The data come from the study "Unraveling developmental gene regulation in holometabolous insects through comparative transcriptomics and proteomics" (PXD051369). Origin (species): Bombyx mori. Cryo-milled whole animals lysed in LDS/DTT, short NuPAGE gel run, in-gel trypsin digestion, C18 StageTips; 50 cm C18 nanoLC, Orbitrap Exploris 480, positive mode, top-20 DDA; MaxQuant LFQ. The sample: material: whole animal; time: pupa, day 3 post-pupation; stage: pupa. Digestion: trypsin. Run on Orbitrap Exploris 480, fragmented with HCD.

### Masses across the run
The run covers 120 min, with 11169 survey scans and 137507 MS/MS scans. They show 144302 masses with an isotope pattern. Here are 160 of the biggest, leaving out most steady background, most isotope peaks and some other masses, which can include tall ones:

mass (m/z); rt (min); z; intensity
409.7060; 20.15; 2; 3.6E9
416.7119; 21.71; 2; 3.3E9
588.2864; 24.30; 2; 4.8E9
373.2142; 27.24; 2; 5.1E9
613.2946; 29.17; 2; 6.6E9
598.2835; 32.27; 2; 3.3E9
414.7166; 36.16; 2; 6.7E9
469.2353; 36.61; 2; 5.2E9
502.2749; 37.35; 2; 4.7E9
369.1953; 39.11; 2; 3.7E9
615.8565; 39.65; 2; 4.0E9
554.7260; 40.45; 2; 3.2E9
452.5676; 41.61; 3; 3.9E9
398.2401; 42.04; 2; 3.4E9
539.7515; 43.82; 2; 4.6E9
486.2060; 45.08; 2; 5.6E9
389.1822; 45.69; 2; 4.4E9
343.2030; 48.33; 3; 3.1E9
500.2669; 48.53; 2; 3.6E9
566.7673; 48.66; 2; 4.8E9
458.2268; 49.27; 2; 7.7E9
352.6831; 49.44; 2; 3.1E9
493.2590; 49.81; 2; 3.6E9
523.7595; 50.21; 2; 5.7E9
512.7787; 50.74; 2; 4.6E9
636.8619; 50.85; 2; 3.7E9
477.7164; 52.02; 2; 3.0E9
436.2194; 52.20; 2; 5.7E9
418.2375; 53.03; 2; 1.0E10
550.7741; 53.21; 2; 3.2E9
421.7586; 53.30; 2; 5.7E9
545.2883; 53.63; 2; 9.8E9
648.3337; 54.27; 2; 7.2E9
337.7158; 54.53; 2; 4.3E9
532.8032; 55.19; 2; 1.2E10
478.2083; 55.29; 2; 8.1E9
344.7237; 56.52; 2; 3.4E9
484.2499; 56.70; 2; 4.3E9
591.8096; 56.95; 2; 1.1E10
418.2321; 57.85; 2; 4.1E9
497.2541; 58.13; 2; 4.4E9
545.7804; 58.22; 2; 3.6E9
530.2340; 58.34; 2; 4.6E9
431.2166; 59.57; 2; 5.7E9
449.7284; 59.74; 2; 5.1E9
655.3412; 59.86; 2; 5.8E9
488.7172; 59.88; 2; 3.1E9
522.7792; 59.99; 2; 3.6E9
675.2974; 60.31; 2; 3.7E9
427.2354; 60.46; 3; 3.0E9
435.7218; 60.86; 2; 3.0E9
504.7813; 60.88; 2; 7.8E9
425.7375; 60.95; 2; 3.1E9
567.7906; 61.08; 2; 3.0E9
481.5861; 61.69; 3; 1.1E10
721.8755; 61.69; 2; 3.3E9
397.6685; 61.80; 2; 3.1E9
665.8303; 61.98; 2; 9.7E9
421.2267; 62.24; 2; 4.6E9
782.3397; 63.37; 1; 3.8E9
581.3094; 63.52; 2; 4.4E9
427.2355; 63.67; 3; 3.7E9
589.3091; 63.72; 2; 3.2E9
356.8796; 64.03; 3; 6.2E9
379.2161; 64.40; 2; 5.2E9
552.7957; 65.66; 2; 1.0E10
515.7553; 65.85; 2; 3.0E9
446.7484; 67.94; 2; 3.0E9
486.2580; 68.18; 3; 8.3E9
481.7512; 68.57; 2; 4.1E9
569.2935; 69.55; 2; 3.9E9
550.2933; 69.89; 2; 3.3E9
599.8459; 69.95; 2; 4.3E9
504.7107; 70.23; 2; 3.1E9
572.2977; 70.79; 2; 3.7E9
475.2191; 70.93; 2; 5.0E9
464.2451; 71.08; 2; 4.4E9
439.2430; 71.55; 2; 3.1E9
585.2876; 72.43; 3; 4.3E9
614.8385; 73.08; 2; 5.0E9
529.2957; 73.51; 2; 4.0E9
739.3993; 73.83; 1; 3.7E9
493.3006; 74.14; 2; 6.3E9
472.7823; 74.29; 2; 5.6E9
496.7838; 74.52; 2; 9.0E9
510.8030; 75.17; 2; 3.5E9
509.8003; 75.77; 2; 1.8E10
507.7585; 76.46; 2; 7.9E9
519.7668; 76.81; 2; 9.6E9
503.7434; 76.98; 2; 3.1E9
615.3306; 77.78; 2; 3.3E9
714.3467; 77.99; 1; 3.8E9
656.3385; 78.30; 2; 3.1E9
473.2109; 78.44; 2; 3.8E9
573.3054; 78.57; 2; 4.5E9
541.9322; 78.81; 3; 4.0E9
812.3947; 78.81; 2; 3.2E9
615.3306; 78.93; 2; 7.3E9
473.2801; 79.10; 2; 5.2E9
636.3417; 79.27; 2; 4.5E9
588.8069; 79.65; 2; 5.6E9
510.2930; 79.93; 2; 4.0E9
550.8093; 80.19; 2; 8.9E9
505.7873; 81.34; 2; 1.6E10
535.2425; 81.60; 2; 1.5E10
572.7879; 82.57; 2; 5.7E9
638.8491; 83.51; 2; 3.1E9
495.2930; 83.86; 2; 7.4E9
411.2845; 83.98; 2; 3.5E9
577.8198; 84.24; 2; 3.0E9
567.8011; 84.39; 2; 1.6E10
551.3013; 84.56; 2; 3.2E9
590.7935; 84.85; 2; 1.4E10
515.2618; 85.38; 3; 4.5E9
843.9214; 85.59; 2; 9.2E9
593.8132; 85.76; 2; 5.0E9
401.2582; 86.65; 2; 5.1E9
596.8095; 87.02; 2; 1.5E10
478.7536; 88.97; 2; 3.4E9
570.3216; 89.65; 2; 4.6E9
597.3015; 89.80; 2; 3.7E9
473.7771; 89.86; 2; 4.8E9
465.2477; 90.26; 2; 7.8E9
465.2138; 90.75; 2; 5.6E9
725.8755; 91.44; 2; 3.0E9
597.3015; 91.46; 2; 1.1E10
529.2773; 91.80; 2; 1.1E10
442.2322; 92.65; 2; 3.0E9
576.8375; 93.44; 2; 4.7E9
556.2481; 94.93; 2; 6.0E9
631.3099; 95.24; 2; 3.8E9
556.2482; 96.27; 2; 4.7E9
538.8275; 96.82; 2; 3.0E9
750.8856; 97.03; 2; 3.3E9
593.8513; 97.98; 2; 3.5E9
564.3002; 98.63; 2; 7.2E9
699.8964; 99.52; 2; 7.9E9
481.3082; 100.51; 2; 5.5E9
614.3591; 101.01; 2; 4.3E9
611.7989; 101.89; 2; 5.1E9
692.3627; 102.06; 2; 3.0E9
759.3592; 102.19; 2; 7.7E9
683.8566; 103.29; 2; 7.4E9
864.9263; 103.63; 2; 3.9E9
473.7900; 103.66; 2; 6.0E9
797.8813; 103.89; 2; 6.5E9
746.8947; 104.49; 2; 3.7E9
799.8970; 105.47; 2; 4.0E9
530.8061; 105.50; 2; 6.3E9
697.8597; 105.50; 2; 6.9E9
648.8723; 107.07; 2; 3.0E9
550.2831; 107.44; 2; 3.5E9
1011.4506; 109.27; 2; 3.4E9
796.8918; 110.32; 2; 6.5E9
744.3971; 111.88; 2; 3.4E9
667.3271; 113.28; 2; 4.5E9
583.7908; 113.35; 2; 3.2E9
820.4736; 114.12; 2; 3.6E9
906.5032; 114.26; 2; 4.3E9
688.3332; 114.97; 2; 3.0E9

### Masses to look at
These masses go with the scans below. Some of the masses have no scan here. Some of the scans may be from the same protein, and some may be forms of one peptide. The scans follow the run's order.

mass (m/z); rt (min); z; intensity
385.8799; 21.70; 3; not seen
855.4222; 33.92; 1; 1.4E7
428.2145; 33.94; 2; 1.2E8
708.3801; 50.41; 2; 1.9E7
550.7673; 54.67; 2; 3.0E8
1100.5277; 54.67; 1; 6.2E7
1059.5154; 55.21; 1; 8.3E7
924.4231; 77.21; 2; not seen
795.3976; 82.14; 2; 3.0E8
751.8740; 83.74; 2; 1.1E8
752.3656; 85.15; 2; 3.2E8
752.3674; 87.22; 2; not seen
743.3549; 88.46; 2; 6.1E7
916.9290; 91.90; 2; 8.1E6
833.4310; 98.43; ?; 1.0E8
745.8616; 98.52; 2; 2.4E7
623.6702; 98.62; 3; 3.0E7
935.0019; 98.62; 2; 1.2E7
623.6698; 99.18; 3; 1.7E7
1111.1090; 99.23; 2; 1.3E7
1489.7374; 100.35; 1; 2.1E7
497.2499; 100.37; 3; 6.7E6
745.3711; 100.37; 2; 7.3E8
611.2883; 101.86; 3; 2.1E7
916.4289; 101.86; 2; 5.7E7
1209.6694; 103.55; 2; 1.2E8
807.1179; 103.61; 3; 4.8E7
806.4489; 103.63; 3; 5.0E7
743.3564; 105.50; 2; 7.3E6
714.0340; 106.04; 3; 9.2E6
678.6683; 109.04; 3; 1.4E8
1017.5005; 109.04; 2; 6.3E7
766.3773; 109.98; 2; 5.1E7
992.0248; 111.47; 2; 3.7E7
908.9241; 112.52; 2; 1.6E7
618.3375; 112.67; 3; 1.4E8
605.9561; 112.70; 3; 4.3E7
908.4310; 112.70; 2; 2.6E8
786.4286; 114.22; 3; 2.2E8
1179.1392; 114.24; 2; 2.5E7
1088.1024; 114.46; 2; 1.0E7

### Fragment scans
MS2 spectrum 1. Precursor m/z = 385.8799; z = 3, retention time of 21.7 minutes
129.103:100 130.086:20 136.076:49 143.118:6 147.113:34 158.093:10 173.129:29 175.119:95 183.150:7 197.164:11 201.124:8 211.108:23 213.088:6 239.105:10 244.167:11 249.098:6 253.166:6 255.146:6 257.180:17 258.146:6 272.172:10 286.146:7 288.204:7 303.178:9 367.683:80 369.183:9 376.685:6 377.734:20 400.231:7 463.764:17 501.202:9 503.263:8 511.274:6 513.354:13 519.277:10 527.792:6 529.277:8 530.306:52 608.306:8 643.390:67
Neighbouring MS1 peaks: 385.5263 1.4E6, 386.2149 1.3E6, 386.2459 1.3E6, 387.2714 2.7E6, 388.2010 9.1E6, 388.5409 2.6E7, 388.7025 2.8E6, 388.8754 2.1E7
Assignment: TQQLRPEQR (prob. 90%)
Protein: Cuticle protein (A0A8R2ALL7)
Fragment assignments:
175.119  y1
463.764  y7^2
158.093  y1-NH3
519.277  y8-NH3^2
303.178  y2
529.277  y4
527.792  y8^2
213.088  b2-NH3

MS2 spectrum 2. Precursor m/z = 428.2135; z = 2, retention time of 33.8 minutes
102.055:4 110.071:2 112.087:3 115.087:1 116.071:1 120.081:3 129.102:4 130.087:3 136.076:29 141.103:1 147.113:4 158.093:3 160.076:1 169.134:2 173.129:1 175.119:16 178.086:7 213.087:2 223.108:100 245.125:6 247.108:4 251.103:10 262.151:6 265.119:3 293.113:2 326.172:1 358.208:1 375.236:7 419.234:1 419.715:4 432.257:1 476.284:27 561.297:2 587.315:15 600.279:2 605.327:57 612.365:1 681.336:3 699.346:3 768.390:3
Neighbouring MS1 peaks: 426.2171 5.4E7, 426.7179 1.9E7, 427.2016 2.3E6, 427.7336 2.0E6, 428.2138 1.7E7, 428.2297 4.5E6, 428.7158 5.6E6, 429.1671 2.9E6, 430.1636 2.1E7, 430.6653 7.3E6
Assignment: SYETLSR (prob. 99%)
Protein: Arylphorin subunit alpha (A0A8R2C8Y4)
Fragment assignments:
223.108  a2
605.327  y5
136.076  immonium Y
476.284  y4
175.119  y1
587.315  y5-H2O
251.103  b2
375.236  y3
262.151  y2
245.125  y2-NH3
102.055  immonium E
265.119  internal-YE-CO
158.093  y1-NH3
112.087  immonium R-NH3
768.390  y6
293.113  internal-YE
358.208  y3-NH3

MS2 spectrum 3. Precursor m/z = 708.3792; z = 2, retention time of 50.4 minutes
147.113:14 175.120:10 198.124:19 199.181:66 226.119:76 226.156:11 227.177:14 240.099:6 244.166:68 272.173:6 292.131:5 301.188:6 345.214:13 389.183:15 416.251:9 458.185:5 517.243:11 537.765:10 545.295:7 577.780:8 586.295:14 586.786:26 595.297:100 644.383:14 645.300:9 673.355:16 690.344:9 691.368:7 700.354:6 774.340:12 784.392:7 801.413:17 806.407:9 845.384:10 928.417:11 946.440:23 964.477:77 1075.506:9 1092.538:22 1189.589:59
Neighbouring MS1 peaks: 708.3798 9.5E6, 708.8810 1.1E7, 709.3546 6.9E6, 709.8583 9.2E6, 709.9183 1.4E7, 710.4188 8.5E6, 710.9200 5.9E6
Assignment: IIPQYQQEATPK (prob. 99%)
Protein: Cuticle protein (A0A8R2ALL7)
Fragment assignments:
595.297  y10^2
964.477  y8
226.119  internal-PQ
244.166  y2
199.181  a2
1189.589  y10
586.786  y10-NH3^2
1092.538  y9
198.124  internal-PQ-CO
801.413  y7
673.355  y6
389.183  internal-PQY
586.295  y10-H2O^2
227.177  b2
147.113  y1
345.214  y3
774.340  internal-PQYQQE
517.243  internal-PQYQ
226.156  y2-H2O
537.765  y9-H2O^2
645.300  internal-PQYQQ
1075.506  y9-NH3
416.251  y4
545.295  y5
784.392  y7-NH3
292.131  internal-QY

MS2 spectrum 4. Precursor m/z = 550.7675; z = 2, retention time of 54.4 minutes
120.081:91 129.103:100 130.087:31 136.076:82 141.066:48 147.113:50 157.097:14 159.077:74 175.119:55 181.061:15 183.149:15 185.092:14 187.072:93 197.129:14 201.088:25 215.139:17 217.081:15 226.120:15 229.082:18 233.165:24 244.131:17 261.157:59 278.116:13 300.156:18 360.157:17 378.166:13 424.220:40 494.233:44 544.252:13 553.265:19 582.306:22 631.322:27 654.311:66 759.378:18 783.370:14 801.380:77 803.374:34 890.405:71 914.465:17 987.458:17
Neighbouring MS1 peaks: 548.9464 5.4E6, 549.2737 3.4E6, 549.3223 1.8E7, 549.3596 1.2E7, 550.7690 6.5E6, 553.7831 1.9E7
Assignment: GEIFTEYNK (prob. 99%)
Protein: Arylphorin subunit alpha (A0A8R2C8Y4)
Fragment assignments:
129.103  y1-H2O
187.072  b2
120.081  immonium F
136.076  immonium Y
801.380  y6
159.077  a2
654.311  y5
261.157  y2
147.113  y1
424.220  y3
130.087  y1-NH3
553.265  y4
300.156  b3
360.157  internal-FTE-H2O
914.465  y7
244.131  y2-NH3
783.370  y6-H2O
278.116  internal-YN
378.166  internal-FTE

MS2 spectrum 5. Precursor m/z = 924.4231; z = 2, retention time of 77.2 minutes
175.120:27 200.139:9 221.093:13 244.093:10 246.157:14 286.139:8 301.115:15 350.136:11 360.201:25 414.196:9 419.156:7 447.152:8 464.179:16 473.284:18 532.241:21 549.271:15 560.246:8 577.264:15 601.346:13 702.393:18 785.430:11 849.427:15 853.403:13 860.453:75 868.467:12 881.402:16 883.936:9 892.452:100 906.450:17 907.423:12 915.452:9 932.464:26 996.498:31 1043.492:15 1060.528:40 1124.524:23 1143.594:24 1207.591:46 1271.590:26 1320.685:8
Assignment: YGENLFQM(+15.99)M(+15.99)TQLNAR (prob. 99%)
Protein: Arylphorin subunit alpha (A0A8R2C8Y4)
Fragment assignments:
1207.591  y10-CH4SO
1060.528  y9-CH4SO
175.120  y1
1271.590  y10
932.464  y8-CH4SO
360.201  y3
1124.524  y9
473.284  y4
702.393  y6
464.179  b4
549.271  a5
577.264  b5
849.427  y7
301.115  internal-GEN
246.157  y2
221.093  b2
601.346  y5
350.136  b3
785.430  y7-CH4SO
1320.685  y11-CH4SO
447.152  b4-NH3

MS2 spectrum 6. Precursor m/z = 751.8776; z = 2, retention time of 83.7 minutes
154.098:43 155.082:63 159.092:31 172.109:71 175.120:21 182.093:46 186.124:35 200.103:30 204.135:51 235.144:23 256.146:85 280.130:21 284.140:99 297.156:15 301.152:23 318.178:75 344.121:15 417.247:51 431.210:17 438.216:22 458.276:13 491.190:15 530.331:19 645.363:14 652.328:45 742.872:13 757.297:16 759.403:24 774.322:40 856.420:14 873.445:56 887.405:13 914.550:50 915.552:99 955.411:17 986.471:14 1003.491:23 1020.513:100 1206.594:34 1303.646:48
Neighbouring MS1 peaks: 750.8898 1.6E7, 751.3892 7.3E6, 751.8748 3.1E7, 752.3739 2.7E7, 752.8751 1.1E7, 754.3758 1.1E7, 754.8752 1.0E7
Assignment: QAPWFNNDIVNGK (prob. 99%)
Protein: Arylphorin subunit alpha (A0A8R2C8Y4)
Fragment assignments:
1020.513  y9
284.140  internal-PW
256.146  internal-PW-CO
318.178  y3
172.109  a2
873.445  y8
204.135  y2
417.247  y4
1303.646  y11
182.093  b2-H2O
652.328  y11^2
774.322  internal-PWFNND
186.124  y2-H2O
1206.594  y10
159.092  immonium W
200.103  b2
759.403  y7
301.152  y3-NH3
1003.491  y9-NH3
280.130  b3-NH3
530.331  y5
955.411  b8-H2O
431.210  internal-PWF
491.190  internal-FNND
344.121  internal-NND
297.156  b3
856.420  y8-NH3
645.363  y6
742.872  prec-H2O^2

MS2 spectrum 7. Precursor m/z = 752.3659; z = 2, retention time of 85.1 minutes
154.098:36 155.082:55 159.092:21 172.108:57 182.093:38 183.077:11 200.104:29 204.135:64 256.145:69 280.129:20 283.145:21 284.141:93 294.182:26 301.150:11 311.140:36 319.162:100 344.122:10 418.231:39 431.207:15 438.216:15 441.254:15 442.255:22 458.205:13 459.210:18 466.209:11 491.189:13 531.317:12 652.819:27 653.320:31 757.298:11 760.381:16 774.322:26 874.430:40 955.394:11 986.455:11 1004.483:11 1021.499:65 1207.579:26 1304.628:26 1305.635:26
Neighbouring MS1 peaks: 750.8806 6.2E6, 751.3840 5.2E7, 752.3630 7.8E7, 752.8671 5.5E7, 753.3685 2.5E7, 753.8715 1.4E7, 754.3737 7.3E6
Compared with scan 6, the neutral mass is about 0.98 Da heavier. Shared peaks include that scan's b2 and y2. Shifted by that mass: that scan's y3 to 319.162, y4 to 418.231, y5 to 531.317, y7 to 760.381, y8 to 874.430.
Assignment: QAPWFNNDIVN(+0.98)GK (prob. 99%)
Protein: Arylphorin subunit alpha (A0A8R2C8Y4)
Fragment assignments:
319.162  y3
284.141  internal-PW
256.145  internal-PW-CO
1021.499  y9
204.135  y2
172.108  a2
874.430  y8
418.231  y4
182.093  b2-H2O
653.320  y11^2 iso1
200.104  b2
652.819  y11^2
1305.635  y11 iso1
1304.628  y11
1207.579  y10
774.322  internal-PWFNND
159.092  immonium W
280.129  b3-NH3
760.381  y7
431.207  internal-PWF
491.189  internal-FNND
531.317  y5
183.077  b2-NH3
301.150  y3-H2O
466.209  b4-NH3
344.122  internal-NND

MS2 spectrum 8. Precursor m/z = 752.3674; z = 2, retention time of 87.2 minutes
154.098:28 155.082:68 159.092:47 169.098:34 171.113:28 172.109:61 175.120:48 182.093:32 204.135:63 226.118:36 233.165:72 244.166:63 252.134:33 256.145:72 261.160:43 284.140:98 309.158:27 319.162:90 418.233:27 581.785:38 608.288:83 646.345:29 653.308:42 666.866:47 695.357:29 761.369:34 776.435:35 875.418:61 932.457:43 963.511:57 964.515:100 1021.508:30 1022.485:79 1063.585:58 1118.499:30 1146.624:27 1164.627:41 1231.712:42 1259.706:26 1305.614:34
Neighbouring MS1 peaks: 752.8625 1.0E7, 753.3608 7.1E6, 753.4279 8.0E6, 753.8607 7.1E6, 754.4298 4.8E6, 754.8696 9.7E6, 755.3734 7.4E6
Same precursor as scan 7, but 2 min later. Shared peaks include that scan's y2, y3, y4 and y9.
Assignment: QAPWFNNDIVN(+0.98)GK (prob. 85%)
Protein: Arylphorin subunit alpha (A0A8R2C8Y4)
Fragment assignments:
319.162  y3
204.135  y2
172.109  a2
159.092  immonium W
182.093  b2-H2O
1021.508  y9
646.345  y6
418.233  y4

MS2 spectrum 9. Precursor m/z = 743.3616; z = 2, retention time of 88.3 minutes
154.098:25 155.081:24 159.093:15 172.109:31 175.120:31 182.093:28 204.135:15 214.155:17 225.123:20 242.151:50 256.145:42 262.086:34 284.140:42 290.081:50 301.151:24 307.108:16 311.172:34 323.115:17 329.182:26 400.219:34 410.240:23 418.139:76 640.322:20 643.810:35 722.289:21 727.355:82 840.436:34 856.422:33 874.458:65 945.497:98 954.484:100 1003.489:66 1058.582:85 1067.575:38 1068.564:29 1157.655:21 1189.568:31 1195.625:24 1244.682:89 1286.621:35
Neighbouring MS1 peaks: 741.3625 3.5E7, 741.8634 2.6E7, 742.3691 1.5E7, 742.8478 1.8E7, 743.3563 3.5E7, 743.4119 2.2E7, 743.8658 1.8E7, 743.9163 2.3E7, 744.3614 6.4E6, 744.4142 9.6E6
Relative to scan 6, the neutral mass is about 17.03 Da lighter. The peaks in common include scan 6's y2. Moved by the same mass: that scan's y3 to 301.151, y4 to 400.219, y8 to 856.422, y9 to 1003.489, y10 to 1189.568.
Assignment: QAPWFNNDIVN(-17.03)GK (prob. 70%)
Protein: Arylphorin subunit alpha (A0A8R2C8Y4), if the peptide is right
Fragment assignments:
1003.489  y9
1286.621  y11
643.810  y11^2
400.219  y4
856.422  y8
172.109  a2
1189.568  y10
182.093  b2-H2O
301.151  y3
204.135  y2
159.093  immonium W

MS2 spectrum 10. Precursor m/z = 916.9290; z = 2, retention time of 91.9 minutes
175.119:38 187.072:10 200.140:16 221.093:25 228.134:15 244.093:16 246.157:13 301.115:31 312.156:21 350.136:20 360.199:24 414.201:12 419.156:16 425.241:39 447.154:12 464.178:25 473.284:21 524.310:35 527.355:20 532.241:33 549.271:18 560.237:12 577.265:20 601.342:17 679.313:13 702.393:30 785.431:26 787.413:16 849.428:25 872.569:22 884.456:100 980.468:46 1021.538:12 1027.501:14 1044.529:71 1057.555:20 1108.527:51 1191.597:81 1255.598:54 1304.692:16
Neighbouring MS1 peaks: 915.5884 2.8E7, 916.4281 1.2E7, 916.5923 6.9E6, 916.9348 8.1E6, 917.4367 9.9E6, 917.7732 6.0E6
Assignment: YGENLFQMM(+15.99)TQLNAR isolated at M+1 (prob. 98%)
Protein: Arylphorin subunit alpha (A0A8R2C8Y4)
Fragment assignments:
1191.597  y10-CH4SO
1044.529  y9-CH4SO
1255.598  y10
1108.527  y9
980.468  y8
175.119  y1
301.115  internal-GEN
702.393  y6
785.431  y7-CH4SO
221.093  b2
849.428  y7
464.178  b4
360.199  y3
473.284  y4
577.265  b5
350.136  b3
549.271  a5
601.342  y5
246.157  y2
414.201  internal-GENL
560.237  b5-NH3
447.154  b4-NH3

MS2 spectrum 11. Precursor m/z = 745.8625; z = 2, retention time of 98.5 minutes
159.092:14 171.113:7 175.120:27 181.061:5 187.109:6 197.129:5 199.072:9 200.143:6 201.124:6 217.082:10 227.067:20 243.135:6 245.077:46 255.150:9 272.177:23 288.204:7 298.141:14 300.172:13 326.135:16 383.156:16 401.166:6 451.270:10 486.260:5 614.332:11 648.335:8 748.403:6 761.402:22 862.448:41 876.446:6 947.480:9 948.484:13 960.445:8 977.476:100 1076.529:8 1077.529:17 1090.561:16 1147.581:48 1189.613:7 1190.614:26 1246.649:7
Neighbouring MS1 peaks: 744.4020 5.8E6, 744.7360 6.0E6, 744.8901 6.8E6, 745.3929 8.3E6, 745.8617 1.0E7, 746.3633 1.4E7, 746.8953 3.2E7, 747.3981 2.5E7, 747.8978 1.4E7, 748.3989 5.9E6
Assignment: EDVGLN(+0.98)TFYYLR (prob. 99%)
Protein: Arylphorin subunit alpha (A0A8R2C8Y4)
Fragment assignments:
977.476  y7
1147.581  y9
245.077  b2
862.448  y6
175.120  y1
761.402  y5
227.067  b2-H2O
326.135  b3-H2O
1090.561  y8
383.156  b4-H2O
614.332  y4
217.082  a2
451.270  y3
960.445  y7-NH3
288.204  y2
1246.649  y10
171.113  internal-GL
401.166  b4

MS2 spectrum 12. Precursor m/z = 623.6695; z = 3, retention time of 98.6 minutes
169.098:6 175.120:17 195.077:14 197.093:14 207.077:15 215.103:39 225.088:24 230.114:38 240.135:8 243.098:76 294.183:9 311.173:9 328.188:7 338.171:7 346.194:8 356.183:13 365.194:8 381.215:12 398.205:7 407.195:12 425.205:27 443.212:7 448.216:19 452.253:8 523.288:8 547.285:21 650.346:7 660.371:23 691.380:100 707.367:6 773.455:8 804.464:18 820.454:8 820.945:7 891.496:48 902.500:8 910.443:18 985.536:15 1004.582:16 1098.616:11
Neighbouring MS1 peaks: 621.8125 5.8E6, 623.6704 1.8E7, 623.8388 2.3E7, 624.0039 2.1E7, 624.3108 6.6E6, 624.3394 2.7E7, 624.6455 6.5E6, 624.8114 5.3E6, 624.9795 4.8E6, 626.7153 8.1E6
Assignment: TQILNHLM(+15.99)EILVTGDR (prob. 99%)
Protein: Arylphorin subunit alpha (A0A8R2C8Y4)
Fragment assignments:
230.114  b2
660.371  y6
547.285  y5
448.216  y4
175.120  y1
985.536  y9-CH4SO
1098.616  y10-CH4SO
365.194  internal-LNH
773.455  y7
902.500  y8
650.346  y11^2
707.367  y12^2

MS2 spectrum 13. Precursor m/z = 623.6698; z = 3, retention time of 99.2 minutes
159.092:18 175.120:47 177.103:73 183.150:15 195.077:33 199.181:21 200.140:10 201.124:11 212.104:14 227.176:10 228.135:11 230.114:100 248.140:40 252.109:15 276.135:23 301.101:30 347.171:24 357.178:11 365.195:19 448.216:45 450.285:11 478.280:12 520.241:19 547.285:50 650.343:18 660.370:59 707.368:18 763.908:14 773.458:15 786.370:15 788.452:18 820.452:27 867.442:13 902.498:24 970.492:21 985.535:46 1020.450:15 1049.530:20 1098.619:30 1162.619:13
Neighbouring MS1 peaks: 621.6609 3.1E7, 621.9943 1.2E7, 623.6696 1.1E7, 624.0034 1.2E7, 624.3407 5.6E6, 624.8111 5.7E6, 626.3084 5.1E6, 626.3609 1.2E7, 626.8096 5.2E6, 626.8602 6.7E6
Same precursor as scan 12. The peaks in common include scan 12's y1, y4, y5, y6, y7, y8, y11^2 and y12^2.
Assignment: TQILNHLM(+15.99)EILVTGDR (prob. 99%)
Protein: Arylphorin subunit alpha (A0A8R2C8Y4)
Fragment assignments:
230.114  b2
660.370  y6
547.285  y5
175.120  y1
985.535  y9-CH4SO
448.216  y4
1098.619  y10-CH4SO
347.171  y3
902.498  y8
199.181  internal-IL-CO
1049.530  y9
365.195  internal-LNH
650.343  y11^2
707.368  y12^2
252.109  internal-NH
773.458  y7
212.104  b2-H2O
763.908  y13^2
1162.619  y10
478.280  internal-ILNH
228.135  internal-LN
201.124  internal-VT
227.176  internal-IL
200.140  internal-LN-CO

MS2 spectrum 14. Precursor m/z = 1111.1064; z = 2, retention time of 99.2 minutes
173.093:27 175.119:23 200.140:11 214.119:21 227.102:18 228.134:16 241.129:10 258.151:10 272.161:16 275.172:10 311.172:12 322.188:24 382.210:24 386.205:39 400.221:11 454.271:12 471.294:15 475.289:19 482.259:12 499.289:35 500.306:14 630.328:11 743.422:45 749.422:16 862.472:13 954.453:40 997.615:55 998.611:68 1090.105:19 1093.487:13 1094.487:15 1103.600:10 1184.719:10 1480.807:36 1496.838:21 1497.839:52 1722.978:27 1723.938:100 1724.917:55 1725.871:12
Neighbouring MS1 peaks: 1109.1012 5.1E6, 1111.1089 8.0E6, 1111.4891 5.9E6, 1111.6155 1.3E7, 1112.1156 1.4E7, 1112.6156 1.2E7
Assignment: TAVNLPEPSESVPVNLVTVQK (prob. 90%)
Protein: Arylphorin subunit alpha (A0A8R2C8Y4)
Fragment assignments:
998.611  y9 iso1
997.615  y9
386.205  b4
499.289  b5
173.093  b2
1496.838  y14
475.289  y4
272.161  b3
471.294  a5
311.172  internal-PVN
482.259  b5-NH3
275.172  y2

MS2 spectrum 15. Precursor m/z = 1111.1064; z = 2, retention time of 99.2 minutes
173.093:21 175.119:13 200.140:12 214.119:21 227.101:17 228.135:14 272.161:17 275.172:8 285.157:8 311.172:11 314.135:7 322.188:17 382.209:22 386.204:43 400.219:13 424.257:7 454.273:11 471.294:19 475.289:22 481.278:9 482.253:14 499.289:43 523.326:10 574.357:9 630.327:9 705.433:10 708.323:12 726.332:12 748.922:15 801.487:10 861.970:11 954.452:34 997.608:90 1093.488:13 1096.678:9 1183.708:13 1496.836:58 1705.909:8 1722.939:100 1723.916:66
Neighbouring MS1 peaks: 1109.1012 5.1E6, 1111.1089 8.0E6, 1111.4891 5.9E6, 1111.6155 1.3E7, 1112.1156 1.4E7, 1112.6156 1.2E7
Same precursor as scan 14 and at about the same time. Recurring here: that scan's b2, b3, b4, b5, y2, y4, y9 and y14.
Assignment: TAVNLPEPSESVPVNLVTVQK (prob. 99%)
Protein: Arylphorin subunit alpha (A0A8R2C8Y4)
Fragment assignments:
1722.939  y16
997.608  y9
1496.836  y14
386.204  b4
499.289  b5
475.289  y4
173.093  b2
214.119  internal-VN
471.294  a5
272.161  b3
227.101  internal-PE
748.922  y14^2
228.135  internal-NL
1183.708  y11
200.140  internal-NL-CO
311.172  internal-PVN
861.970  y16^2
801.487  y7
523.326  internal-PVNLV
574.357  y5
1096.678  y10
481.278  b5-H2O
1705.909  y16-NH3
275.172  y2
285.157  internal-AVN
314.135  internal-EPS
424.257  internal-VNLP

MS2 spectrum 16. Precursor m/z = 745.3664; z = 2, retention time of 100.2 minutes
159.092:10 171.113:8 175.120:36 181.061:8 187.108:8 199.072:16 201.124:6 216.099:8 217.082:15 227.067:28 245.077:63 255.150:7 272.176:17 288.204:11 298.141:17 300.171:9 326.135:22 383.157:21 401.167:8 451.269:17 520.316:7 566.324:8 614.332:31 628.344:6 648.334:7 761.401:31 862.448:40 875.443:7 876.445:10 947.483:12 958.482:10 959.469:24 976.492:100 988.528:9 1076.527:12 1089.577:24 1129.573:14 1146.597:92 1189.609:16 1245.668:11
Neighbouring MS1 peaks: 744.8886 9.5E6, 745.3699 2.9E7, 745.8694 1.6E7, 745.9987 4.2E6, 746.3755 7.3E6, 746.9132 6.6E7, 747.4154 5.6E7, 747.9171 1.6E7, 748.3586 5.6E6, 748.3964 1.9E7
Compared with scan 11, this peptide measures about 0.99 Da lighter. Shared peaks include that scan's b2, b4, y1, y2, y3, y4, y5 and y6. Moved by the same mass: that scan's y7 to 976.492, y8 to 1089.577, y9 to 1146.597, y10 to 1245.668.
Assignment: EDVGLNTFYYLR (prob. 90%)
Protein: Arylphorin subunit alpha (A0A8R2C8Y4)
Fragment assignments:
976.492  y7
1146.597  y9
245.077  b2
862.448  y6
175.120  y1
761.401  y5
614.332  y4
227.067  b2-H2O
1089.577  y8
959.469  y7-NH3
326.135  b3-H2O
383.157  b4-H2O
451.269  y3
217.082  a2
1129.573  y9-NH3
1245.668  y10
288.204  y2
958.482  y7-H2O
401.167  b4
171.113  internal-GL
216.099  internal-NT

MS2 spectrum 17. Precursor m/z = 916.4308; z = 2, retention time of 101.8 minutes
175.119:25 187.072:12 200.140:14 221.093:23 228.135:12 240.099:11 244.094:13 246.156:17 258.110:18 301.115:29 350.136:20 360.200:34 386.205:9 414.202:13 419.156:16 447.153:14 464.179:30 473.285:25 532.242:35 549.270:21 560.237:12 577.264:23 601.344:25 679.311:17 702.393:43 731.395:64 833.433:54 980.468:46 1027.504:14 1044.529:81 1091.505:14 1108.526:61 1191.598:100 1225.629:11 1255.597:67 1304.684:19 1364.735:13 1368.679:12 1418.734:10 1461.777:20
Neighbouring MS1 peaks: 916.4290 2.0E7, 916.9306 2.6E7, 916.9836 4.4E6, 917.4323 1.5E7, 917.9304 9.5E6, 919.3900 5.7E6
Relative to scan 5, the neutral mass is about 15.98 Da lighter. Recurring here: scan 5's b4, b5, y1, y2, y3, y4, y5 and y6. Moved by the same mass: that scan's y7 to 833.433, y9 to 1108.526, y10 to 1255.597.
Assignment: YGENLFQM(+15.99)MTQLNAR (prob. 95%)
Protein: Arylphorin subunit alpha (A0A8R2C8Y4)
Fragment assignments:
1191.598  y10-CH4SO
1044.529  y9-CH4SO
1255.597  y10
1108.526  y9
833.433  y7
980.468  y8
702.393  y6
360.200  y3
464.179  b4
301.115  internal-GEN
473.285  y4
175.119  y1
601.344  y5
577.264  b5
221.093  b2
549.270  a5
350.136  b3
1304.684  y11-CH4SO
246.156  y2
200.140  internal-NL-CO
447.153  b4-NH3
1091.505  y9-NH3
244.094  internal-EN
414.202  internal-GENL
1368.679  y11
228.135  internal-NL
560.237  b5-NH3
187.072  internal-GE
1418.734  y12-CH4SO

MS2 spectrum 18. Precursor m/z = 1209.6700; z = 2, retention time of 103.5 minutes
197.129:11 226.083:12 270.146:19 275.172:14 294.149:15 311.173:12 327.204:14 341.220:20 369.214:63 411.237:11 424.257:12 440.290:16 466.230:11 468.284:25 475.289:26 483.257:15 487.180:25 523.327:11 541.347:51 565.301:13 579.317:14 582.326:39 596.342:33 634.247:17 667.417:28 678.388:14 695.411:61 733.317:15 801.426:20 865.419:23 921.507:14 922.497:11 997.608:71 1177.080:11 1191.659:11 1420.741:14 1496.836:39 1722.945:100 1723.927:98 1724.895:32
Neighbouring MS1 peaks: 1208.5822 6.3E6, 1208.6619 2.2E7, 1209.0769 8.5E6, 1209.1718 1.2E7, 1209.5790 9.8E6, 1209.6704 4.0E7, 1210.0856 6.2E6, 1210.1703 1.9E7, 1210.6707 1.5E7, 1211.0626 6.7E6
Assignment: VPTAVNLPEPSESVPVNLVTVQK isolated at M+1 (prob. 90%)
Protein: Arylphorin subunit alpha (A0A8R2C8Y4)
Fragment assignments:
1722.945  y16
997.608  y9
369.214  b4
695.411  b7
1496.836  y14
582.326  b6
596.342  internal-PTAVNL
667.417  a7
475.289  y4
468.284  b5
341.220  a4
270.146  internal-PTA
440.290  a5
483.257  internal-PTAVN
678.388  b7-NH3
921.507  b9
275.172  y2
1420.741  b14
327.204  internal-VNL
565.301  b6-NH3
311.173  internal-PVN
424.257  internal-VNLP
523.327  internal-PVNLV
197.129  b2

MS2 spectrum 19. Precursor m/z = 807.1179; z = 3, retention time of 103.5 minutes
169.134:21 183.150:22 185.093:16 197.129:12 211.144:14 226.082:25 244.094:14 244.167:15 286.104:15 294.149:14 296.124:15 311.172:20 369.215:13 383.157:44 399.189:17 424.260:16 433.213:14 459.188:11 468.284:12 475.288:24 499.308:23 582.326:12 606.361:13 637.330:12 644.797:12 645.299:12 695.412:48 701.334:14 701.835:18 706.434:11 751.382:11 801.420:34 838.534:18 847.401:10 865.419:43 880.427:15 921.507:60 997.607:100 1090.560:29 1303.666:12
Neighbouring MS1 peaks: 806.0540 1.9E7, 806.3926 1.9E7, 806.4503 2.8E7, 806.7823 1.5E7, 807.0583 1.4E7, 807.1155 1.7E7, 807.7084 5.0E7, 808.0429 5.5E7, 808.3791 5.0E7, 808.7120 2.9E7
Assignment: VPTAVNLPEPSESVPVNLVTVQK isolated at M+2 (prob. 90%)
Protein: Arylphorin subunit alpha (A0A8R2C8Y4)
Fragment assignments:
997.607  y9
921.507  b9
695.412  b7
475.288  y4
499.308  y9^2
169.134  a2
311.172  internal-PVN
424.260  internal-VNLP
369.215  b4
197.129  b2
1303.666  b13-H2O
468.284  b5
582.326  b6

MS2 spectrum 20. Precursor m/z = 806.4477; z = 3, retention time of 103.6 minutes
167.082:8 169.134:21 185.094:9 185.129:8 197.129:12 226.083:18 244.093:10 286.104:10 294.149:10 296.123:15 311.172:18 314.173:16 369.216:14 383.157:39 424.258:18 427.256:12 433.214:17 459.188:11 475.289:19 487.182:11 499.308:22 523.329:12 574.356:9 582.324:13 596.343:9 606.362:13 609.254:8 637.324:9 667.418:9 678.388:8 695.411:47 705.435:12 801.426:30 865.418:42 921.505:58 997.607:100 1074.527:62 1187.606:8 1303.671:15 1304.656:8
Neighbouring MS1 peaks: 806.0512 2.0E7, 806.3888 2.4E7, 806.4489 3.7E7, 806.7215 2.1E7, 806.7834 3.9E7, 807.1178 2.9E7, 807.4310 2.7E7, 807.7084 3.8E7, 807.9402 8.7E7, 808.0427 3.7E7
Against scan 14, this peptide measures about 196.12 Da heavier. The peaks in common include scan 14's y4 and y9. Shifted by that mass: that scan's b2 to 369.216 (b4 here), b4 to 582.324 (b6 here), b5 to 695.411 (b7 here).
Assignment: VPTAVNLPEPSESVPVNLVTVQK (prob. 90%)
Protein: Arylphorin subunit alpha (A0A8R2C8Y4)
Fragment assignments:
997.607  y9
921.505  b9
695.411  b7
499.308  y9^2
169.134  a2
475.289  y4
424.258  internal-VNLP
311.172  internal-PVN
1303.671  b13-H2O
369.216  b4
582.324  b6
197.129  b2
523.329  internal-PVNLV
596.343  internal-PTAVNL
667.418  a7
185.094  internal-PS
574.356  y5
167.082  internal-PS-H2O
678.388  b7-NH3

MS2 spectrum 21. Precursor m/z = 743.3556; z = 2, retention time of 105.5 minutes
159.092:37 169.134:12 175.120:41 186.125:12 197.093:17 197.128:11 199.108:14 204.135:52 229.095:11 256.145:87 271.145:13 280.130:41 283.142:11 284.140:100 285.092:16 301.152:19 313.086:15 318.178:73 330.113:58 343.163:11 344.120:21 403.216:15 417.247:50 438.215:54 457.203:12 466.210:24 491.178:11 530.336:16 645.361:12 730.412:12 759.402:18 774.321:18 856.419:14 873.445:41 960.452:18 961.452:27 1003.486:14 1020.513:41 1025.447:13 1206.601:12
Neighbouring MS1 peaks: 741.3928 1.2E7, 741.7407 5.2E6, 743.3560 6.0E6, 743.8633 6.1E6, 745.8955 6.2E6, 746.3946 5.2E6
Relative to scan 6, this peptide measures about 17.04 Da lighter. The peaks in common include scan 6's y3, y4, y5, y6, y7, y8, y9 and y10.
Assignment: (-17.03)-QAPWFNNDIVNGK (prob. 90%)
Protein: Arylphorin subunit alpha (A0A8R2C8Y4)
Fragment assignments:
284.140  internal-PW
256.145  internal-PW-CO
318.178  y3
438.215  a4
204.135  y2
417.247  y4
280.130  b3
873.445  y8
1020.513  y9
159.092  immonium W
466.210  b4
344.120  internal-NND
301.152  y3-NH3
759.402  y7
774.321  internal-PWFNND
530.336  y5
1003.486  y9-NH3
856.419  y8-NH3
1206.601  y10
645.361  y6
457.203  internal-NNDI
186.125  y2-H2O
343.163  internal-NDI
229.095  internal-NN

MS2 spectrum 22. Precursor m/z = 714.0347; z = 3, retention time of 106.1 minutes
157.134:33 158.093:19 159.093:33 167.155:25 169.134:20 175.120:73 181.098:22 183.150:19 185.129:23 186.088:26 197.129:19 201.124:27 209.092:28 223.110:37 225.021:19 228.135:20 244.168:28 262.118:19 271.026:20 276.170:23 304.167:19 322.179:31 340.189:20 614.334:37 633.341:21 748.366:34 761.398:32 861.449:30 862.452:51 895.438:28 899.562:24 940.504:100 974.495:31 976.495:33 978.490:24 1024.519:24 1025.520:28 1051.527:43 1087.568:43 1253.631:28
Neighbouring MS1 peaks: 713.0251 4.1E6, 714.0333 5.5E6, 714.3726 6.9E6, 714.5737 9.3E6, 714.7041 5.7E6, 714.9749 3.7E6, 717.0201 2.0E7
Against scan 16, the neutral mass is about 650.36 Da heavier. Recurring here: that scan's y1, y4, y5, y6 and y7. Shifted by that mass: scan 16's b2 to 895.438 (b7 here), b4 to 1051.527 (b9 here).
Assignment: LAYFREDVGLNTFYYLR (prob. 99%)
Protein: Arylphorin subunit alpha (A0A8R2C8Y4)
Fragment assignments:
175.120  y1
862.452  y6
1051.527  b9
614.334  y4
976.495  y7
157.134  a2
761.398  y5
974.495  b16-H2O^2
895.438  b7
978.490  y15^2
185.129  b2
158.093  y1-NH3

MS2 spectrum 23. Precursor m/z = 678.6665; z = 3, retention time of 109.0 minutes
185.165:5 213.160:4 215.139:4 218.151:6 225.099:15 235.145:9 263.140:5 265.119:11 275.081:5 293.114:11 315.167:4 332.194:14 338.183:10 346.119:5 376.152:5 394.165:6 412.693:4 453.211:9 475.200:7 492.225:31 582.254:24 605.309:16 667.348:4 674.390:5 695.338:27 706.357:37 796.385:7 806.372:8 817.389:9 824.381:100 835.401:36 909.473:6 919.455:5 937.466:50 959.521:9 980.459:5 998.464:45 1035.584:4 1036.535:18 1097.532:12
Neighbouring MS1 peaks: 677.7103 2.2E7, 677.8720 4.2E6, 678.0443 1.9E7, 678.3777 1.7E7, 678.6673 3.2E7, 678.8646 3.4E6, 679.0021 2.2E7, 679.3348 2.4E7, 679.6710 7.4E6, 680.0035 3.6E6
Assignment: SHLDELEIVYETLC(+57.02)NAK (prob. 99%)
Protein: Arylphorin subunit alpha (A0A8R2C8Y4)
Fragment assignments:
824.381  b7
937.466  b8
998.464  y8
706.357  y6
835.401  y7
492.225  y4
695.338  b6
582.254  b5
1036.535  b9
605.309  y5
225.099  b2
332.194  y3
1097.532  y9
293.114  internal-YE
265.119  internal-YE-CO
338.183  b3
235.145  internal-VY-CO
817.389  y7-H2O
453.211  b4
806.372  b7-H2O
796.385  a7
475.200  y4-NH3
909.473  a8
218.151  y2
394.165  internal-YET
275.081  internal-C(+57.02)N
919.455  b8-H2O
263.140  internal-VY
185.165  internal-IV-CO
346.119  internal-C(+57.02)NA
980.459  y8-H2O
376.152  internal-YET-H2O
213.160  internal-IV
315.167  y3-NH3
215.139  internal-TL
412.693  b7^2

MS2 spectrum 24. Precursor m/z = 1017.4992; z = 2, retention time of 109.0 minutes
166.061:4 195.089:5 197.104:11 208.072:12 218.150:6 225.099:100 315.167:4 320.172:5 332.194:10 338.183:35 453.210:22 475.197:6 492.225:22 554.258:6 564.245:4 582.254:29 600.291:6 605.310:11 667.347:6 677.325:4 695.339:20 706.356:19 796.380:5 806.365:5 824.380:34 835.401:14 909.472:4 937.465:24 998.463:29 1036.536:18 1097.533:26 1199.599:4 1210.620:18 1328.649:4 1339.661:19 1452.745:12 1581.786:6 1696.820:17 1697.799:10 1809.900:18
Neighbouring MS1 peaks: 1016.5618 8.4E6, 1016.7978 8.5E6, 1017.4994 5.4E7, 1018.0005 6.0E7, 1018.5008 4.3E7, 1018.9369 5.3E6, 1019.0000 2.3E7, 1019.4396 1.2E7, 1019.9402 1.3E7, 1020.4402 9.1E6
Same neutral mass as scan 23, in a different charge state and at about the same time. Shared peaks include that scan's y2, y3, y4, y5, y6, y7, y8 and y9.
Assignment: SHLDELEIVYETLC(+57.02)NAK (prob. 99%)
Protein: Arylphorin subunit alpha (A0A8R2C8Y4)
Fragment assignments:
225.099  b2
338.183  b3
824.380  b7
582.254  b5
998.463  y8
1097.533  y9
937.465  b8
492.225  y4
453.210  b4
695.339  b6
1339.661  y11
706.356  y6
1036.536  b9
1809.900  y15
1210.620  y10
1696.820  y14
835.401  y7
1452.745  y12
197.104  a2
605.310  y5
332.194  y3
1581.786  y13
554.258  a5
667.347  a6
475.197  y4-NH3
218.150  y2
806.365  b7-H2O
320.172  b3-H2O
1199.599  b10
1328.649  b11
315.167  y3-NH3
564.245  b5-H2O
677.325  b6-H2O
909.472  a8

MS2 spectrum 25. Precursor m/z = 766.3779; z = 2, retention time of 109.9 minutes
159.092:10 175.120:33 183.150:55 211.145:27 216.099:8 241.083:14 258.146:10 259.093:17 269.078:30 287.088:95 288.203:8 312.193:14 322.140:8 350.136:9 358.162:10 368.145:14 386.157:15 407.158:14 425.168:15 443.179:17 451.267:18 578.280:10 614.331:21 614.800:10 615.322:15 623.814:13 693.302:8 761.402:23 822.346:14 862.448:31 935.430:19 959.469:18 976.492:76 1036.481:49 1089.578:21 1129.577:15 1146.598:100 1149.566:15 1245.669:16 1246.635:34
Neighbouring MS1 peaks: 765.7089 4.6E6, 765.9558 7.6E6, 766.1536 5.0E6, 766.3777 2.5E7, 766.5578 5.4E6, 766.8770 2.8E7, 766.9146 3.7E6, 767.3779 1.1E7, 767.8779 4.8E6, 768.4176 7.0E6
Relative to scan 16, the neutral mass is about 42.02 Da heavier. The peaks in common include that scan's y3, y4, y5, y6, y7, y8, y9 and y10. Moved by the same mass: scan 16's b4 to 443.179.
Assignment: (+42.01)-EDVGLNTFYYLR (prob. 65%)
Protein: Arylphorin subunit alpha (A0A8R2C8Y4), if the peptide is right
Fragment assignments:
1146.598  y9
287.088  b2
976.492  y7
175.120  y1
862.448  y6
269.078  b2-H2O
761.402  y5
1089.578  y8
614.331  y4
959.469  y7-NH3
451.267  y3
443.179  b4
259.093  a2
1245.669  y10
1129.577  y9-NH3
425.168  b4-H2O
386.157  b3
368.145  b3-H2O
358.162  a3
288.203  y2
216.099  internal-NT

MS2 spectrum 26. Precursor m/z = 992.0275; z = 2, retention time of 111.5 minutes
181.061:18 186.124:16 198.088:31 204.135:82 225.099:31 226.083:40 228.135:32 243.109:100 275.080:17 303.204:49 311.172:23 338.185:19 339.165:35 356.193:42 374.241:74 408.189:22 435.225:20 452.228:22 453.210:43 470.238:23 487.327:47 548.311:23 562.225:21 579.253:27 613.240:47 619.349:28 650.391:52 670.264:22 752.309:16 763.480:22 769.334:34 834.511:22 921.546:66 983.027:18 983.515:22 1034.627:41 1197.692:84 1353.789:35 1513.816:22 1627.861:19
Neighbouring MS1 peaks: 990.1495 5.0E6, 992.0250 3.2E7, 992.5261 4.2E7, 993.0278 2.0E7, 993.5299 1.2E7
Assignment: QNLNC(+57.02)GVYISALYLAVGK (prob. 99%)
Protein: Arylphorin subunit alpha (A0A8R2C8Y4)
Fragment assignments:
243.109  b2
1197.692  y11
204.135  y2
374.241  y4
921.546  y9
650.391  y6
303.204  y3
613.240  b5-NH3
487.327  y5
453.210  b4-NH3
356.193  b3
1034.627  y10
226.083  b2-NH3
1353.789  y13
339.165  b3-NH3
769.334  b7-NH3
228.135  internal-NL
225.099  b2-H2O
470.238  b4
1513.816  y14
452.228  b4-H2O
670.264  b6-NH3
834.511  y8
763.480  y7
983.515  prec-NH3^2
435.225  internal-YISA
1627.861  y15
338.185  b3-H2O
983.027  prec-H2O^2
275.080  internal-NC(+57.02)
186.124  y2-H2O

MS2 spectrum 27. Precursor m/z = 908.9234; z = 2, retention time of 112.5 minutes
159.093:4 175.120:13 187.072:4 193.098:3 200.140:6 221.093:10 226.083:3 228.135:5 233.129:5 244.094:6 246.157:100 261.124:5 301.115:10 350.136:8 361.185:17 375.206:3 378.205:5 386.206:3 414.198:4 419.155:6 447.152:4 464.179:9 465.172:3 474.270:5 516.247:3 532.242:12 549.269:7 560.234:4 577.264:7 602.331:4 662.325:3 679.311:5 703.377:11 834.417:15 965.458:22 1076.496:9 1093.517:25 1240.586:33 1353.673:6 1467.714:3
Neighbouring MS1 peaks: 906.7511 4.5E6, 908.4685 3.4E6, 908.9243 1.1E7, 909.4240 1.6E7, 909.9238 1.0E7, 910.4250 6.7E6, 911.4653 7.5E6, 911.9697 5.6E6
Relative to scan 17, this peptide measures about 15.01 Da lighter. Recurring here: that scan's b2, b3, b4, b5, y1 and y2. Moved by the same mass: that scan's y8 to 965.458, y9 to 1093.517, y10 to 1240.586, y11 to 1353.673.
Assignment: YGENLFQMMTQLN(+0.98)AR (prob. 99%)
Protein: Arylphorin subunit alpha (A0A8R2C8Y4)
Fragment assignments:
246.157  y2
1240.586  y10
1093.517  y9
965.458  y8
361.185  y3
834.417  y7
175.120  y1
703.377  y6
221.093  b2
301.115  internal-GEN
464.179  b4
1076.496  y9-NH3
350.136  b3
577.264  b5
549.269  a5
1353.673  y11
200.140  internal-NL-CO
244.094  internal-EN
474.270  y4
228.135  internal-NL
447.152  b4-NH3
414.198  internal-GENL
560.234  b5-NH3
602.331  y5
187.072  internal-GE
1467.714  y12
226.083  internal-EN-H2O
193.098  a2
375.206  internal-NLF

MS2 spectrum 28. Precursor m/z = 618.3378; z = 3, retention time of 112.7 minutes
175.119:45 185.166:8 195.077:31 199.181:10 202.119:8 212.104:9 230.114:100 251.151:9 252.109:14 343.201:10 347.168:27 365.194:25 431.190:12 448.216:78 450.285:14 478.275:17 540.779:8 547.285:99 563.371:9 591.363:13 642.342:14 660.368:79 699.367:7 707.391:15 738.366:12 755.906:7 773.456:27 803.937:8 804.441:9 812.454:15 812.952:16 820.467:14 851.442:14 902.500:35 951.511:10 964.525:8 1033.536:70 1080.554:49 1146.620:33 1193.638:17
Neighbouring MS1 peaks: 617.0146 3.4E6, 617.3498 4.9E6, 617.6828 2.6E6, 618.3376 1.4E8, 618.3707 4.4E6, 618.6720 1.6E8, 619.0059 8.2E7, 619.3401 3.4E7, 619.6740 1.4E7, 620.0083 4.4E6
Compared with scan 12, the neutral mass is about 16.00 Da lighter. The peaks in common include scan 12's b2, y1, y4, y5, y6, y7 and y8. Shifted by that mass, divided by the ion's charge: that scan's y11^2 to 642.342, y12^2 to 699.367.
Assignment: TQILNHLMEILVTGDR (prob. 99%)
Protein: Arylphorin subunit alpha (A0A8R2C8Y4)
Fragment assignments:
230.114  b2
547.285  y5
660.368  y6
448.216  y4
1033.536  y9
1080.554  b9
175.119  y1
902.500  y8
1146.620  y10
347.168  y3
773.456  y7
365.194  internal-LNH
478.275  internal-ILNH
1193.638  b10
812.952  y14^2 iso1
707.391  b6
812.454  y14^2
252.109  internal-NH
642.342  y11^2
820.467  b7
431.190  y4-NH3
951.511  b8
343.201  b3
212.104  b2-H2O
251.151  internal-HL
804.441  y14-NH3^2 iso1
540.779  b9^2
202.119  a2
803.937  y14-NH3^2
755.906  y13^2
699.367  y12^2

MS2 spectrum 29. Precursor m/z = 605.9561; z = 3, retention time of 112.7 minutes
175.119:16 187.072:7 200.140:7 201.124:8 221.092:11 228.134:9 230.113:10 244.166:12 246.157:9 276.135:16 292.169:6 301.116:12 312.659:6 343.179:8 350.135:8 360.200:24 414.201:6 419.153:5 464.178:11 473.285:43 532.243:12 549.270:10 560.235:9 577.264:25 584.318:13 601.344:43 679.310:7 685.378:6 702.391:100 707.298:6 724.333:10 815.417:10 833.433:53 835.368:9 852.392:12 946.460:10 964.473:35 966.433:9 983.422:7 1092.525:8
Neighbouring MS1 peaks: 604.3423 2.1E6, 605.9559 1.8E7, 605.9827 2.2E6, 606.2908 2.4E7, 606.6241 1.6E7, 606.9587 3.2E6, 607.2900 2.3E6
Relative to scan 27, this peptide measures about 0.99 Da lighter. Shared peaks include scan 27's b2, b3, b4, b5, y1 and y2. Moved by the same mass: scan 27's y3 to 360.200, y4 to 473.285, y5 to 601.344, y6 to 702.391, y7 to 833.433.
Assignment: YGENLFQMMTQLNAR (prob. 99%)
Protein: Arylphorin subunit alpha (A0A8R2C8Y4)
Fragment assignments:
702.391  y6
833.433  y7
473.285  y4
601.344  y5
964.473  y8
577.264  b5
360.200  y3
175.119  y1
276.135  internal-FQ
584.318  y5-NH3
301.116  internal-GEN
852.392  b7
221.092  b2
464.178  b4
724.333  b6
549.270  a5
230.113  internal-TQ
815.417  y7-H2O
946.460  y8-H2O
835.368  b7-NH3
228.134  internal-NL
246.157  y2
560.235  b5-NH3
350.135  b3
1092.525  y9
187.072  internal-GE
200.140  internal-NL-CO
414.201  internal-GENL

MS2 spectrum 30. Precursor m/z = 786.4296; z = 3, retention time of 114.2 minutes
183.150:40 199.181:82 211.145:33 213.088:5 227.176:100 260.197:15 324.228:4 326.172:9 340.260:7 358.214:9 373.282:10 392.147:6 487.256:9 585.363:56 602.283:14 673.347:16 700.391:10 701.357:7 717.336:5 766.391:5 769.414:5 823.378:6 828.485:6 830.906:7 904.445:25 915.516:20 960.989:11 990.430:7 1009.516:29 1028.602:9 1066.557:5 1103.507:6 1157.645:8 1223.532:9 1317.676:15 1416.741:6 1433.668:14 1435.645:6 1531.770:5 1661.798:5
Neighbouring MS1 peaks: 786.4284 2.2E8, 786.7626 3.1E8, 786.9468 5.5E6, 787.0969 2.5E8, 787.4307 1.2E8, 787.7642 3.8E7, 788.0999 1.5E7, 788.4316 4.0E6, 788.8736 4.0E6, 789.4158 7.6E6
Assignment: LLLPLFEDVC(+57.02)EISKDPDILK (prob. 99%)
Protein: Arylphorin subunit alpha (A0A8R2C8Y4)
Fragment assignments:
227.176  b2
199.181  a2
585.363  y5
183.150  internal-LP-CO
211.145  internal-LP
1009.516  y17^2
904.445  y15^2
915.516  y8
673.347  y17^3
260.197  y2
1317.676  y11
602.283  internal-PLFED
960.989  y16^2
373.282  y3
700.391  y6
326.172  internal-PDI
487.256  internal-PLFE
358.214  internal-PLF
1028.602  y9
1157.645  y10
830.906  y14^2
701.357  internal-PLFEDV
340.260  b3
392.147  internal-FED
828.485  y7
1416.741  y12
1531.770  y13
213.088  internal-DP
766.391  y13^2
324.228  internal-LLP

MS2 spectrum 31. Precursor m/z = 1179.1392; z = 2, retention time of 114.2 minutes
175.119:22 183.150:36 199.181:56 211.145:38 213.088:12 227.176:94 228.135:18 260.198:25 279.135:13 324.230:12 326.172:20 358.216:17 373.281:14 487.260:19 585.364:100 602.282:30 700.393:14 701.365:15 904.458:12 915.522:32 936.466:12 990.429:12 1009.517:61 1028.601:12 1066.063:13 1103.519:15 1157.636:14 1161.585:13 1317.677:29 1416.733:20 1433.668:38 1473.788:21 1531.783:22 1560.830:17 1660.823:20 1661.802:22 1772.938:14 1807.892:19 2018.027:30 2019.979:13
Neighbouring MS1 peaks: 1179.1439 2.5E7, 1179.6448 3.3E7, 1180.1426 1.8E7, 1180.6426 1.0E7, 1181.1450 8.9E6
The same neutral mass as scan 30, at another charge and at about the same time. Recurring here: that scan's y8, y9, y10, y11, y12, y13, y15^2 and y17^2.
Assignment: LLLPLFEDVC(+57.02)EISKDPDILK (prob. 99%)
Protein: Arylphorin subunit alpha (A0A8R2C8Y4)
Fragment assignments:
585.364  y5
227.176  b2
1009.517  y17^2
199.181  a2
211.145  internal-LP
183.150  internal-LP-CO
915.522  y8
2018.027  y17
602.282  internal-PLFED
1317.677  y11
260.198  y2
1531.783  y13
1416.733  y12
326.172  internal-PDI
1660.823  y14
487.260  internal-PLFE
1807.892  y15
358.216  internal-PLF
1157.636  y10
373.281  y3
1772.938  b15
700.393  y6
1066.063  y18^2
324.230  internal-LLP
904.458  y15^2
213.088  internal-DP
1028.601  y9

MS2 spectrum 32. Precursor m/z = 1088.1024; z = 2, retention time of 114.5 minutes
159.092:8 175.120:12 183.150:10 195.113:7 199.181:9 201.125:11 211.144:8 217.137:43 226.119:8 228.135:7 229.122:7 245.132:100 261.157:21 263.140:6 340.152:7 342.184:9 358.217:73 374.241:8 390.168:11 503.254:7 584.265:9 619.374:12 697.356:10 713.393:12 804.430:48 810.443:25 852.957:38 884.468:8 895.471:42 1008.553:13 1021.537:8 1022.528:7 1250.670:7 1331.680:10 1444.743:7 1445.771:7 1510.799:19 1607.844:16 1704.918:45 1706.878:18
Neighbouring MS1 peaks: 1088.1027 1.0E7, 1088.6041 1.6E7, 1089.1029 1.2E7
Assignment: MLLIPPPYEILPNYFINK (prob. 99%)
Protein: Arylphorin subunit alpha (A0A8R2C8Y4)
Fragment assignments:
245.132  b2
358.217  b3
804.430  y13^2
1704.918  y14
217.137  a2
895.471  y7
852.957  y14^2
261.157  y2
1510.799  y12
1607.844  y13
1008.553  y8
713.393  internal-PPYEIL
390.168  internal-PYE
697.356  internal-PPPYEI
183.150  internal-IP-CO
374.241  y3
211.144  internal-IP
228.135  internal-IN
195.113  internal-PP
503.254  internal-PYEI

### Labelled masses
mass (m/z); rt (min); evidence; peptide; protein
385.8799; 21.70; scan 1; TQQLRPEQR; Cuticle protein (A0A8R2ALL7)
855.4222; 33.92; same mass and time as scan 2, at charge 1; SYETLSR; Arylphorin subunit alpha (A0A8R2C8Y4)
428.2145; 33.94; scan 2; SYETLSR; Arylphorin subunit alpha (A0A8R2C8Y4)
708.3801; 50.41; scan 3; IIPQYQQEATPK; Cuticle protein (A0A8R2ALL7)
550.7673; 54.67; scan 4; GEIFTEYNK; Arylphorin subunit alpha (A0A8R2C8Y4)
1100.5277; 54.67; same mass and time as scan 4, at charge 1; GEIFTEYNK; Arylphorin subunit alpha (A0A8R2C8Y4)
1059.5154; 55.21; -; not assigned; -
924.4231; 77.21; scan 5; YGENLFQM(+15.99)M(+15.99)TQLNAR; Arylphorin subunit alpha (A0A8R2C8Y4)
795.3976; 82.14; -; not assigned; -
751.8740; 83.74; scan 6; QAPWFNNDIVNGK; Arylphorin subunit alpha (A0A8R2C8Y4)
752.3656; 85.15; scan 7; QAPWFNNDIVN(+0.98)GK; Arylphorin subunit alpha (A0A8R2C8Y4)
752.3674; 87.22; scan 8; QAPWFNNDIVN(+0.98)GK; Arylphorin subunit alpha (A0A8R2C8Y4)
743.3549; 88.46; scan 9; QAPWFNNDIVN(-17.03)GK (uncertain); Arylphorin subunit alpha (A0A8R2C8Y4), if the peptide is right
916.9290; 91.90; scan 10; YGENLFQMM(+15.99)TQLNAR isolated at M+1; Arylphorin subunit alpha (A0A8R2C8Y4)
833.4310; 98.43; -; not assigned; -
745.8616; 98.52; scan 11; EDVGLN(+0.98)TFYYLR; Arylphorin subunit alpha (A0A8R2C8Y4)
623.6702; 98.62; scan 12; TQILNHLM(+15.99)EILVTGDR; Arylphorin subunit alpha (A0A8R2C8Y4)
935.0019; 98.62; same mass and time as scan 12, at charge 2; TQILNHLM(+15.99)EILVTGDR; Arylphorin subunit alpha (A0A8R2C8Y4)
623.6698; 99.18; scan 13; TQILNHLM(+15.99)EILVTGDR; Arylphorin subunit alpha (A0A8R2C8Y4)
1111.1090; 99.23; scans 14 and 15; TAVNLPEPSESVPVNLVTVQK; Arylphorin subunit alpha (A0A8R2C8Y4)
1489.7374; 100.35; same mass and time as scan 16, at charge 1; EDVGLNTFYYLR; Arylphorin subunit alpha (A0A8R2C8Y4)
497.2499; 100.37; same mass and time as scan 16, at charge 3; EDVGLNTFYYLR; Arylphorin subunit alpha (A0A8R2C8Y4)
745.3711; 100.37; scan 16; EDVGLNTFYYLR; Arylphorin subunit alpha (A0A8R2C8Y4)
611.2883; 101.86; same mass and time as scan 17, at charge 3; YGENLFQM(+15.99)MTQLNAR; Arylphorin subunit alpha (A0A8R2C8Y4)
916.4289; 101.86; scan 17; YGENLFQM(+15.99)MTQLNAR; Arylphorin subunit alpha (A0A8R2C8Y4)
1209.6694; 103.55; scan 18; VPTAVNLPEPSESVPVNLVTVQK isolated at M+1; Arylphorin subunit alpha (A0A8R2C8Y4)
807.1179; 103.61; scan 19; VPTAVNLPEPSESVPVNLVTVQK isolated at M+2; Arylphorin subunit alpha (A0A8R2C8Y4)
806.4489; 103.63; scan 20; VPTAVNLPEPSESVPVNLVTVQK; Arylphorin subunit alpha (A0A8R2C8Y4)
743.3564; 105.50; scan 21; (-17.03)-QAPWFNNDIVNGK; Arylphorin subunit alpha (A0A8R2C8Y4)
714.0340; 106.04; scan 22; LAYFREDVGLNTFYYLR; Arylphorin subunit alpha (A0A8R2C8Y4)
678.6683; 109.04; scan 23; SHLDELEIVYETLC(+57.02)NAK; Arylphorin subunit alpha (A0A8R2C8Y4)
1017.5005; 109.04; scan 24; SHLDELEIVYETLC(+57.02)NAK; Arylphorin subunit alpha (A0A8R2C8Y4)
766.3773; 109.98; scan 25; (+42.01)-EDVGLNTFYYLR (uncertain); Arylphorin subunit alpha (A0A8R2C8Y4), if the peptide is right
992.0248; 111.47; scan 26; QNLNC(+57.02)GVYISALYLAVGK; Arylphorin subunit alpha (A0A8R2C8Y4)
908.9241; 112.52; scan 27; YGENLFQMMTQLN(+0.98)AR; Arylphorin subunit alpha (A0A8R2C8Y4)
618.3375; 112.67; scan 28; TQILNHLMEILVTGDR; Arylphorin subunit alpha (A0A8R2C8Y4)
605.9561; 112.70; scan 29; YGENLFQMMTQLNAR; Arylphorin subunit alpha (A0A8R2C8Y4)
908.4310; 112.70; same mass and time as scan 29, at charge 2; YGENLFQMMTQLNAR; Arylphorin subunit alpha (A0A8R2C8Y4)
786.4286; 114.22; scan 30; LLLPLFEDVC(+57.02)EISKDPDILK; Arylphorin subunit alpha (A0A8R2C8Y4)
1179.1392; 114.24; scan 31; LLLPLFEDVC(+57.02)EISKDPDILK; Arylphorin subunit alpha (A0A8R2C8Y4)
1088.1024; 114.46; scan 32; MLLIPPPYEILPNYFINK; Arylphorin subunit alpha (A0A8R2C8Y4)

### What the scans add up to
- Scans 1 and 3: 2 peptides of Cuticle protein (A0A8R2ALL7). These scans cover residues 340-351 and 361-369 of its 589 residues.
- Scans 2, 4, 5, 6, 7, 8, 10, 11, 12, 13, 14, 15, 16, 17, 18, 19, 20, 21, 22, 23, 24, 26, 27, 28, 29, 30, 31 and 32: 13 peptides of Arylphorin subunit alpha (A0A8R2C8Y4). These scans cover residues 32-74, 108-133, 147-164, 170-187, 234-250, 254-281 and 359-381 of its 907 residues. Scans 9 and 25 may belong here too.